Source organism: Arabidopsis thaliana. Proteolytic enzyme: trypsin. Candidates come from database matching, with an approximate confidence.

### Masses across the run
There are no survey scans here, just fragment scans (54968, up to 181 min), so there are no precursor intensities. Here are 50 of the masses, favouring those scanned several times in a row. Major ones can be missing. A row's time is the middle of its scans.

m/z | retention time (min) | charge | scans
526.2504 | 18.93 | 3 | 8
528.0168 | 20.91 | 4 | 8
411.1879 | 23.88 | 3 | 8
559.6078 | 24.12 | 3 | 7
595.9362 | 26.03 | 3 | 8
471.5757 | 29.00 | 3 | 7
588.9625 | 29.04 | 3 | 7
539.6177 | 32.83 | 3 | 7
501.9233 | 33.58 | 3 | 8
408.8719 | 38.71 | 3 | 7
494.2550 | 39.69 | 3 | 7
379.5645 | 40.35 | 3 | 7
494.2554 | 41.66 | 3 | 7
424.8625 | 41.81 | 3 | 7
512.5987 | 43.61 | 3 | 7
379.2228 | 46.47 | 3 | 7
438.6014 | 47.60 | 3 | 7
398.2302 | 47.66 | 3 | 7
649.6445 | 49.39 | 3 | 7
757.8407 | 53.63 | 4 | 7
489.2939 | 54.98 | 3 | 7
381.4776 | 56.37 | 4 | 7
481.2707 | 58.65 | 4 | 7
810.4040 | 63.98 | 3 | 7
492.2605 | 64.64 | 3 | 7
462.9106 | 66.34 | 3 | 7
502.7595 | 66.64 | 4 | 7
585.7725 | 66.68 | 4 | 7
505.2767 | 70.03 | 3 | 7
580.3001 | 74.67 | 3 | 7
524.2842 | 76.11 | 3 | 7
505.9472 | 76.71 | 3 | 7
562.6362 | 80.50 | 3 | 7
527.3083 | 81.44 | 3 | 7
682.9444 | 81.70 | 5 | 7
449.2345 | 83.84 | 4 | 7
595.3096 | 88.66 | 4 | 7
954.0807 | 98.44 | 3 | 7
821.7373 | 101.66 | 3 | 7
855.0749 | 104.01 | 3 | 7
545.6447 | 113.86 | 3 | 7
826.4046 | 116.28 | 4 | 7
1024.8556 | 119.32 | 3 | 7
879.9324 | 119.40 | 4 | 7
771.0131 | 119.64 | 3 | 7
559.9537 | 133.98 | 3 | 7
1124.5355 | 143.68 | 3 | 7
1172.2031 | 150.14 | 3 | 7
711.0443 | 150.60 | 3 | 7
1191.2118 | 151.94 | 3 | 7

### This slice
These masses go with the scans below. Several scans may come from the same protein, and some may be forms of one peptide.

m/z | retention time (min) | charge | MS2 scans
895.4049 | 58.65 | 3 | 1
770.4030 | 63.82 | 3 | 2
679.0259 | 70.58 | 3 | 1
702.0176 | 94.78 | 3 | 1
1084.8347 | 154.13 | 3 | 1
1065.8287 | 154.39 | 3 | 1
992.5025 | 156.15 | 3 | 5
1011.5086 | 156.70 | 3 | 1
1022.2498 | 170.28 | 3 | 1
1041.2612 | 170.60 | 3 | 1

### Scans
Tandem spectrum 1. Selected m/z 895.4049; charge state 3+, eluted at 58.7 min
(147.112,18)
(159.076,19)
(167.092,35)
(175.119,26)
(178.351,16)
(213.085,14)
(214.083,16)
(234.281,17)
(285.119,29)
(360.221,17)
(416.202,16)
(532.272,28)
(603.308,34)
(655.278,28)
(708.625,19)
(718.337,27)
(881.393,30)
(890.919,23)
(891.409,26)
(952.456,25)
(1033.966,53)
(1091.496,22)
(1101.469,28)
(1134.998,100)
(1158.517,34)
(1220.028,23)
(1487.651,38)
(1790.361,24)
Assignment: ASSGLSDGSAAH[+57.0215]VDLTGGYYDAGDNVK
Confidence: 65%
Not ruled out: another sequence or form [35%]
From: Endoglucanase (C24_LOCUS6067, A0A5S9WTR0), if the peptide is right
Fragment assignments: y1+ at 147.112, b2+ at 159.076, b4-H2O+ at 285.119, y3+ at 360.221, y5+ at 532.272, y6+ at 603.308, y7+ at 718.337, y8+ at 881.393, y16++ at 890.919, y20++ at 1033.966, y21++ at 1091.496, y10+ at 1101.469, y22++ at 1134.998, y11+ at 1158.517, b25++ at 1220.028, y14+ at 1487.651

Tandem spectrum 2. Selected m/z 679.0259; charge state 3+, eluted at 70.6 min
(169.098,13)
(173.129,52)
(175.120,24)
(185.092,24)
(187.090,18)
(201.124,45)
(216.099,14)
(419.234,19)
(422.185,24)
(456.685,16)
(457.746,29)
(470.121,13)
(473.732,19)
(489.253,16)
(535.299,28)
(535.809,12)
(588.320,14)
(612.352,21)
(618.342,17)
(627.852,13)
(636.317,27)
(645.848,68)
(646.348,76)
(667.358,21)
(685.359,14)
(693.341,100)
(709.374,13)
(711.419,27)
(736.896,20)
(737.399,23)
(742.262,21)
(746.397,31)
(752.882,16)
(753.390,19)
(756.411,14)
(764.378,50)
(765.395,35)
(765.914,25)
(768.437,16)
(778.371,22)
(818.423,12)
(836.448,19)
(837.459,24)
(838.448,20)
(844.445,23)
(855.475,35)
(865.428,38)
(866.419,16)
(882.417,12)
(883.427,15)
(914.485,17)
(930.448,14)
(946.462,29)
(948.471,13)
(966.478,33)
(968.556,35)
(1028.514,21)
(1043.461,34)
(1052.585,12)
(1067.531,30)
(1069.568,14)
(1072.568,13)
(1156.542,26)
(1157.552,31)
Assignment: ARPSSLVGSITTTAGTLSC[+57.0215]R
Confidence: 99%
From: Putative pectate lyase 11 (At3g27400, Q9LTZ0)
Fragment assignments: y1+ at 175.120, b9-H2O++ at 419.234, y3+ at 422.185, b6+ at 612.352, b13-NH3++ at 627.852, y5+ at 636.317, y6+ at 693.341, b7+ at 711.419, y7+ at 764.378, b8+ at 768.437, b9-H2O+ at 837.459, b9-NH3+ at 838.448, b9+ at 855.475, y8+ at 865.428, y9-H2O+ at 948.471, y9+ at 966.478, b10+ at 968.556, b11-NH3+ at 1052.585, y10+ at 1067.531

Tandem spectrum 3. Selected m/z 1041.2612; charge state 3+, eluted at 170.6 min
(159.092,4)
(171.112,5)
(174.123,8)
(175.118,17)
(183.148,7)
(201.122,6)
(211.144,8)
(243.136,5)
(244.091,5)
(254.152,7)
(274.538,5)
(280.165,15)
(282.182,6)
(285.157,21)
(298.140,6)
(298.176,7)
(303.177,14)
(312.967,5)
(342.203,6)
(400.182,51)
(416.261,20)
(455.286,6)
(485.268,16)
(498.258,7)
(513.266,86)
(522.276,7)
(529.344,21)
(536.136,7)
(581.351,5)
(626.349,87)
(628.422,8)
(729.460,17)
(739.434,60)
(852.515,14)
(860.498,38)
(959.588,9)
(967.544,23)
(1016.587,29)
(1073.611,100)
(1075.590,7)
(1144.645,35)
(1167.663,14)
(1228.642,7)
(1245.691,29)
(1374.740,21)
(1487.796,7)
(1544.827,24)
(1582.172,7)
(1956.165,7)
Assignment: [+57.0215]-VQDLLLLDVTPLSLGLETAGGVMTVLIQR
Confidence: 75%
Not ruled out: another sequence or form [25%]
From: Heat shock 70 kDa protein 3 (HSP70-3, O65719), if the peptide is right
Fragment assignments: internal-LG at 171.112, y1+ at 175.118, internal-PL-CO at 183.148, internal-VT at 201.122, internal-PL at 211.144, internal-LE at 243.136, internal-QD at 244.091, internal-VTP-H2O at 280.165, b2+ at 285.157, internal-VTP at 298.176, y2+ at 303.177, internal-DLL at 342.203, b3+ at 400.182, y3+ at 416.261, internal-DLLL at 455.286, a4+ at 485.268, b4+ at 513.266, y4+ at 529.344, b5+ at 626.349, y6+ at 729.460, b6+ at 739.434, b7+ at 852.515, y7+ at 860.498, b8+ at 967.544, y9+ at 1016.587, y10+ at 1073.611, y11+ at 1144.645, b10+ at 1167.663, y12+ at 1245.691, y13+ at 1374.740, y15+ at 1544.827

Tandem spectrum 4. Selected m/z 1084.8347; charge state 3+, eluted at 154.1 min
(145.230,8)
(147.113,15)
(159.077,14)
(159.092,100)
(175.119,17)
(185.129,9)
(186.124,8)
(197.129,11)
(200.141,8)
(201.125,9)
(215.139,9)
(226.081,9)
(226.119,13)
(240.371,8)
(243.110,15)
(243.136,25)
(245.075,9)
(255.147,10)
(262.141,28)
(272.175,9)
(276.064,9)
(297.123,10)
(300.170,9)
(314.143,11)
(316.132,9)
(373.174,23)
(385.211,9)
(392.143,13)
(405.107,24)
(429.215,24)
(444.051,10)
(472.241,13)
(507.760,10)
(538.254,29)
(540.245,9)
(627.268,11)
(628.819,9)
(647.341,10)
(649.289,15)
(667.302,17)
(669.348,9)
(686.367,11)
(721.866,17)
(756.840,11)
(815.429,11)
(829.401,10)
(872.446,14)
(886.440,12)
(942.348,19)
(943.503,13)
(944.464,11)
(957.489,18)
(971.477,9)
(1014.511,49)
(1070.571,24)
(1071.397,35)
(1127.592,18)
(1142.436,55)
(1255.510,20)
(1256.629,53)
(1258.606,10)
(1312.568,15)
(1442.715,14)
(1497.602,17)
Assignment: [+57.0215]-KIEDSIEAAIEWLEANQLAEC[+57.0215]DEFEDK
Confidence: 35%
Not ruled out: KIEDSIE[+57.0215]AAIEWLEANQLAEC[+57.0215]DEFEDK [25%]; another sequence or form [40%]
The site of the modification is ambiguous.
From: Heat shock 70 kDa protein 3 (HSP70-3, O65719), if the peptide is right
Fragment assignments (top candidate): y1+ at 147.113, Imm-W at 159.092, internal-AI at 185.129, b1+ at 186.124, internal-SI at 201.125, internal-IE-CO at 215.139, internal-NQ at 243.110, internal-IE at 243.136, internal-ED at 245.075, y2+ at 262.141, internal-WL-CO at 272.175, internal-C[+57.0215]D at 276.064, internal-WL at 300.170, internal-EW at 316.132, y3-H2O+ at 373.174, internal-IEAA at 385.211, internal-DEF at 392.143, internal-EC[+57.0215]D at 405.107, internal-IEW at 429.215, b8++ at 472.241, b9++ at 507.760, y4+ at 538.254, b11++ at 628.819, y5-H2O+ at 649.289, y5+ at 667.302, b12++ at 721.866, b7+ at 872.446, y7+ at 942.348, b9+ at 1014.511, y8+ at 1071.397, b10+ at 1127.592, y9+ at 1142.436, y10+ at 1255.510, b11+ at 1256.629, b12+ at 1442.715, y12+ at 1497.602

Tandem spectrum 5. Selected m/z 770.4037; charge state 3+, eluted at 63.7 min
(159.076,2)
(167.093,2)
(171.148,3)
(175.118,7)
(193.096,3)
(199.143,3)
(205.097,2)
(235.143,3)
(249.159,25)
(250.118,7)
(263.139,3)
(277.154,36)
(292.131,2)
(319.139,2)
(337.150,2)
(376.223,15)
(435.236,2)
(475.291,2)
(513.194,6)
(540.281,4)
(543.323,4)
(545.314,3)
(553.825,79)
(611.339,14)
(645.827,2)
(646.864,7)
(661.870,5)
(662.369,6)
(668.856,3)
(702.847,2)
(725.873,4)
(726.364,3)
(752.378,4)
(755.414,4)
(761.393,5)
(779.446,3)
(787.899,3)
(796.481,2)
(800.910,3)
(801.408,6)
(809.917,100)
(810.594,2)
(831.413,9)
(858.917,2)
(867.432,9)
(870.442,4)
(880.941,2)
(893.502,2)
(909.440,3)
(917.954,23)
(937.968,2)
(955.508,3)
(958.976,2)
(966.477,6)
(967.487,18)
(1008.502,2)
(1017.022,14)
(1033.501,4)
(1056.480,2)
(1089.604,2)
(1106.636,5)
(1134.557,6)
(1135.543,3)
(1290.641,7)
Assignment: IYVVTDPANDDPVNPRPGTLR
Confidence: 99%
From: Putative pectate lyase 11 (At3g27400, Q9LTZ0)
Fragment assignments: internal-GT at 159.076, internal-VV-CO at 171.148, y1+ at 175.118, internal-VV at 199.143, internal-YV-CO at 235.143, a2+ at 249.159, internal-YV at 263.139, b2+ at 277.154, b3+ at 376.223, b4+ at 475.291, internal-PANDD at 513.194, y5+ at 543.323, y10-NH3++ at 545.314, y10++ at 553.825, y11++ at 611.339, y12++ at 668.856, y13++ at 725.873, y14++ at 761.393, y7-NH3+ at 779.446, y7+ at 796.481, y15-H2O++ at 800.910, y15-NH3++ at 801.408, y15++ at 809.917, y16-NH3++ at 858.917, y16++ at 867.432, y8-NH3+ at 893.502, y17-NH3++ at 909.440, y17++ at 917.954, y18-NH3++ at 958.976, y18++ at 967.487, y19-NH3++ at 1008.502, y19++ at 1017.022, y10+ at 1106.636

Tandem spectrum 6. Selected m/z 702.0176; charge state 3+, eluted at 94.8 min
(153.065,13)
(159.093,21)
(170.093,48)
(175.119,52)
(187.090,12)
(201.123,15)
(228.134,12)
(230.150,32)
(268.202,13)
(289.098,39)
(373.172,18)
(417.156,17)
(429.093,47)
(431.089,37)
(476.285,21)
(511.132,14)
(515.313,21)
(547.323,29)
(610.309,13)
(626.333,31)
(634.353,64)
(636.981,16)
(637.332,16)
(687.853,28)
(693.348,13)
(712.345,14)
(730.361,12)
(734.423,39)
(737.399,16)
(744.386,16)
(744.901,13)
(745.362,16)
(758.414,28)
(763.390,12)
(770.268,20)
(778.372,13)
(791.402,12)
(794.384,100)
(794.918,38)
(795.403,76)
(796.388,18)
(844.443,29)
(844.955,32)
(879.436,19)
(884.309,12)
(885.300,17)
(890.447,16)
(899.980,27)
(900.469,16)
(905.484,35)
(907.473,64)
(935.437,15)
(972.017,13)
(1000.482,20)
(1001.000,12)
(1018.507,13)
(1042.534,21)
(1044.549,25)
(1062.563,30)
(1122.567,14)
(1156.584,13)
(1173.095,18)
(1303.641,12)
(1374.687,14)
Assignment: [+43.0058]-NMQVTIAFNHFGEGLVQR
Confidence: 80%
Not ruled out: another sequence or form [20%]
From: Putative pectate lyase 11 (At3g27400, Q9LTZ0) (or a close relative), if the peptide is right
Fragment assignments: y1+ at 175.119, b2+ at 289.098, b3+ at 417.156, y12++ at 687.853, b6-H2O+ at 712.345, b6+ at 730.361, y13++ at 744.386, y7+ at 758.414, y14++ at 794.918, y15++ at 844.443, y16-NH3++ at 899.980, y8+ at 905.484, y9+ at 1042.534, y10+ at 1156.584, y11+ at 1303.641, y12+ at 1374.687

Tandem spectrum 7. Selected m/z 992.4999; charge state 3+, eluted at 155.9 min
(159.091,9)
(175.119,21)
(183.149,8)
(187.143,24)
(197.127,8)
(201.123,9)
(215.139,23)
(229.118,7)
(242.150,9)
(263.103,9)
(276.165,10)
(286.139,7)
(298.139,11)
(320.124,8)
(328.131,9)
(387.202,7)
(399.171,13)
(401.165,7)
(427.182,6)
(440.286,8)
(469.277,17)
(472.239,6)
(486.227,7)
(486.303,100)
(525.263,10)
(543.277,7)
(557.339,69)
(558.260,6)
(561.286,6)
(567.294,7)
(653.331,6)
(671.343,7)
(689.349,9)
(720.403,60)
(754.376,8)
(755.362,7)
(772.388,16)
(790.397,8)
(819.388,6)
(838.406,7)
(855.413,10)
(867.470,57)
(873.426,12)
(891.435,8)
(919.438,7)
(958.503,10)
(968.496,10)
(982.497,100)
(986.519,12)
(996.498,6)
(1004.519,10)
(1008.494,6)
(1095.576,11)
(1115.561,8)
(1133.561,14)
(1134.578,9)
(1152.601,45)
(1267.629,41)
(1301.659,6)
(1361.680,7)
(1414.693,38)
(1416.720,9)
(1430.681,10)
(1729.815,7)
Assignment: TLSSTAQTTIEIDSLFDGIDFYAPITR
Confidence: 99%
From: Heat shock 70 kDa protein 3 (HSP70-3, O65719)
Fragment assignments: y1+ at 175.119, a2+ at 187.143, b2-H2O+ at 197.127, internal-LS at 201.123, b2+ at 215.139, internal-ID at 229.118, internal-FD at 263.103, y2+ at 276.165, internal-DGI at 286.139, internal-FDG at 320.124, internal-DGID at 401.165, y4-NH3+ at 469.277, b5-H2O+ at 472.239, y4+ at 486.303, b6-H2O+ at 543.277, y5+ at 557.339, b6+ at 561.286, b7-H2O+ at 671.343, b7+ at 689.349, y6+ at 720.403, b8-H2O+ at 772.388, b8+ at 790.397, y7+ at 867.470, b9-H2O+ at 873.426, b9+ at 891.435, y8+ at 982.497, b10-H2O+ at 986.519, b10+ at 1004.519, y9+ at 1095.576, b11-H2O+ at 1115.561, b11+ at 1133.561, y10-H2O+ at 1134.578, y10+ at 1152.601, y11+ at 1267.629, b13+ at 1361.680, y12+ at 1414.693, b14-H2O+ at 1430.681, y15+ at 1729.815

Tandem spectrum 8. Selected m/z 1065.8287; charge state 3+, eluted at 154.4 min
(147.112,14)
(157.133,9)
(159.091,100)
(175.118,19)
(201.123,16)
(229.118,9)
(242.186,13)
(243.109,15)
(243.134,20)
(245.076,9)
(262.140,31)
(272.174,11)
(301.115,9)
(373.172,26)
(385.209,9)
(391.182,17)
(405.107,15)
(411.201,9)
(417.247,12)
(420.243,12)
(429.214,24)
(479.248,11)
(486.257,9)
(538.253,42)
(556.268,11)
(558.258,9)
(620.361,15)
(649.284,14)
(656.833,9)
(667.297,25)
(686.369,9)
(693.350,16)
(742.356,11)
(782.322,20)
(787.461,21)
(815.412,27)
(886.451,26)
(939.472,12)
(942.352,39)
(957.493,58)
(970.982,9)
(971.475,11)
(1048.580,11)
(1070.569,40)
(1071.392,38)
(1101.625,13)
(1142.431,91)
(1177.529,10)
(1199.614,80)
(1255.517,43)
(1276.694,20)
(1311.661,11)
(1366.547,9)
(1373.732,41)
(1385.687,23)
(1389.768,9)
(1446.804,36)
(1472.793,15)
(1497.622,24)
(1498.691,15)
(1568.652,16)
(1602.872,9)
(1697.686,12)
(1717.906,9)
Assignment: KIEDSIEAAIEWLEANQLAEC[+57.0215]DEFEDK
Confidence: 99%
From: Heat shock 70 kDa protein 3 (HSP70-3, O65719)
Fragment assignments: y1+ at 147.112, Imm-W at 159.091, internal-SI at 201.123, b2+ at 242.186, internal-NQ at 243.109, internal-IE at 243.134, internal-ED at 245.076, y2+ at 262.140, y3-H2O+ at 373.172, internal-IEAA at 385.209, y3+ at 391.182, internal-EC[+57.0215]D at 405.107, internal-IEW-H2O at 411.201, internal-IEW at 429.214, b9++ at 479.248, b4+ at 486.257, y4+ at 538.253, b5-NH3+ at 556.268, internal-EWLE at 558.258, y5-H2O+ at 649.284, y5+ at 667.297, b6+ at 686.369, b12++ at 693.350, y6+ at 782.322, b7+ at 815.412, b8+ at 886.451, b9-H2O+ at 939.472, y7+ at 942.352, b9+ at 957.493, b17++ at 970.982, b17++ 13C at 971.475, b10+ at 1070.569, y8+ at 1071.392, y9+ at 1142.431, b11+ at 1199.614, y10+ at 1255.517, y11-NH3+ at 1366.547, b12+ at 1385.687, y12+ at 1497.622, y13+ at 1568.652, y14+ at 1697.686

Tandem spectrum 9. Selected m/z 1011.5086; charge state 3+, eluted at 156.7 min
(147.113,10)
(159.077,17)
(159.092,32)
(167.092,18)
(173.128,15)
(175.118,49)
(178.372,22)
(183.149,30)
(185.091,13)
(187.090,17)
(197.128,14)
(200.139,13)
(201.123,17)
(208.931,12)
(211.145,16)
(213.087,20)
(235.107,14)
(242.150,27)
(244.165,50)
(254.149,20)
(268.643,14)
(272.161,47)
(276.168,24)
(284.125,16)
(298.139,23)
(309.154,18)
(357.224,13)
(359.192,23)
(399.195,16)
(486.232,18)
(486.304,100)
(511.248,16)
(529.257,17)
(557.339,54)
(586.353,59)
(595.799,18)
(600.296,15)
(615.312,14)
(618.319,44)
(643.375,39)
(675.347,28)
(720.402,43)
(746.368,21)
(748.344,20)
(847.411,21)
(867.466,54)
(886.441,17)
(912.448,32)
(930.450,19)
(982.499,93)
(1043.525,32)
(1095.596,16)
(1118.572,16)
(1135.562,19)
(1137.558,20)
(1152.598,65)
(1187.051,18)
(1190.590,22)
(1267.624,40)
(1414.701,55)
Relative to scan 7, the neutral mass is about 57.03 Da heavier. Shared peaks include scan 7's y5+, y6+, y7+, y8+, y9+, y10+, y11+ and y12+. Moved by the same mass: that scan's b2+ to 272.161, b6+ to 618.319, b7+ to 746.368, b8+ to 847.411, b11+ to 1190.590.
Assignment: [+57.0215]-TLSSTAQTTIEIDSLFDGIDFYAPITR
Confidence: 85%
Not ruled out: another sequence or form [15%]
From: Heat shock 70 kDa protein 3 (HSP70-3, O65719)
Fragment assignments: b1+ at 159.077, internal-LS-CO at 173.128, y1+ at 175.118, internal-PI-CO at 183.149, internal-LS at 201.123, internal-PI at 211.145, internal-YA at 235.107, a2+ at 244.165, b2-H2O+ at 254.149, b2+ at 272.161, y2+ at 276.168, b3+ at 359.192, y4+ at 486.304, b5-H2O+ at 529.257, y5+ at 557.339, b6-H2O+ at 600.296, b6+ at 618.319, y6+ at 720.402, b7+ at 746.368, b8+ at 847.411, y7+ at 867.466, b9-H2O+ at 930.450, y8+ at 982.499, b10-H2O+ at 1043.525, y9+ at 1095.596, y10-NH3+ at 1135.562, y10+ at 1152.598, b11+ at 1190.590, y11+ at 1267.624, y12+ at 1414.701

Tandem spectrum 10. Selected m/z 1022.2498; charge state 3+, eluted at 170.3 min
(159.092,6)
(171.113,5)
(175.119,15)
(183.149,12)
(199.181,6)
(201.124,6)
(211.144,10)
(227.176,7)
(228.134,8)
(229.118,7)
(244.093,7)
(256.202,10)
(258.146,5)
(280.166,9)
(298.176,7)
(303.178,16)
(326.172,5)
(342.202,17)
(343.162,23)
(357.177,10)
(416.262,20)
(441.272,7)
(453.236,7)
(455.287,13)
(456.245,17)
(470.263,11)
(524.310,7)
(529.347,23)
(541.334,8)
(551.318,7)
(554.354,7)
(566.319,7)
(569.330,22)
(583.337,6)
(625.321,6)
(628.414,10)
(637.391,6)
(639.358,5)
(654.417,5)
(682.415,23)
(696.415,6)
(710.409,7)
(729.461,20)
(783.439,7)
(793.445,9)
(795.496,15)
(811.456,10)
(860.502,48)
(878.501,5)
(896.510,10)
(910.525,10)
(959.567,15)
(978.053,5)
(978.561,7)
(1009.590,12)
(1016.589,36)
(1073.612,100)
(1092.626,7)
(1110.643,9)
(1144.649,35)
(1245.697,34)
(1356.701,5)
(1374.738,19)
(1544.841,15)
Assignment: VQDLLLLDVTPLSLGLETAGGVMTVLIQR
Confidence: 99%
From: Heat shock 70 kDa protein 3 (HSP70-3, O65719)
Fragment assignments: internal-LG at 171.113, y1+ at 175.119, internal-PL-CO at 183.149, internal-LL-CO at 199.181, internal-VT at 201.124, internal-PL at 211.144, internal-LL at 227.176, b2+ at 228.134, internal-DL at 229.118, internal-QD at 244.093, internal-SLG at 258.146, internal-VTP-H2O at 280.166, internal-VTP at 298.176, y2+ at 303.178, internal-DLL at 342.202, b3+ at 343.162, internal-QDL at 357.177, y3+ at 416.262, internal-LLDV at 441.272, internal-DLLL at 455.287, b4+ at 456.245, internal-QDLL at 470.263, y4+ at 529.347, a5+ at 541.334, b5-H2O+ at 551.318, b5+ at 569.330, y5+ at 628.414, a6+ at 654.417, b6+ at 682.415, y6+ at 729.461, b7+ at 795.496, y7+ at 860.502, b8+ at 910.525, y8+ at 959.567, y19++ at 978.053, y19++ 13C at 978.561, b9+ at 1009.590, y9+ at 1016.589, y10+ at 1073.612, b10-H2O+ at 1092.626, b10+ at 1110.643, y11+ at 1144.649, y12+ at 1245.697, y13+ at 1374.738, y15+ at 1544.841

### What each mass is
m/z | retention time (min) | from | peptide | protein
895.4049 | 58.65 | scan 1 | ASSGLSDGSAAH[+57.0215]VDLTGGYYDAGDNVK (uncertain) | Endoglucanase (A0A5S9WTR0), if the peptide is right
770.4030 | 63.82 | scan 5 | IYVVTDPANDDPVNPRPGTLR | At3g27400
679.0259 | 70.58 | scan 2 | ARPSSLVGSITTTAGTLSC[+57.0215]R | At3g27400
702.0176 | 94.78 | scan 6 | [+43.0058]-NMQVTIAFNHFGEGLVQR (uncertain) | At3g27400 (or a close relative), if the peptide is right
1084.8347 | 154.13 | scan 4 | [+57.0215]-KIEDSIEAAIEWLEANQLAEC[+57.0215]DEFEDK (only a guess) | HSP70-3, if the peptide is right
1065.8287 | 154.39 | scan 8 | KIEDSIEAAIEWLEANQLAEC[+57.0215]DEFEDK | HSP70-3
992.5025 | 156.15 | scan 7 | TLSSTAQTTIEIDSLFDGIDFYAPITR | HSP70-3
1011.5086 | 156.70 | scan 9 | [+57.0215]-TLSSTAQTTIEIDSLFDGIDFYAPITR | HSP70-3
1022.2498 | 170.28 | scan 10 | VQDLLLLDVTPLSLGLETAGGVMTVLIQR | HSP70-3
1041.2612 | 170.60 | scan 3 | [+57.0215]-VQDLLLLDVTPLSLGLETAGGVMTVLIQR (uncertain) | HSP70-3, if the peptide is right

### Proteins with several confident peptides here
- Scans 2 and 5: 2 peptides of Putative pectate lyase 11 (At3g27400, Q9LTZ0). These scans cover residues 102-122 and 388-407 of its 412 residues. Scan 6 may belong here too.
- Scans 7, 8, 9 and 10: 3 peptides of Heat shock 70 kDa protein 3 (HSP70-3, O65719). These scans cover residues 279-305, 394-422 and 575-601 of its 649 residues. Scans 3 and 4 may belong here too.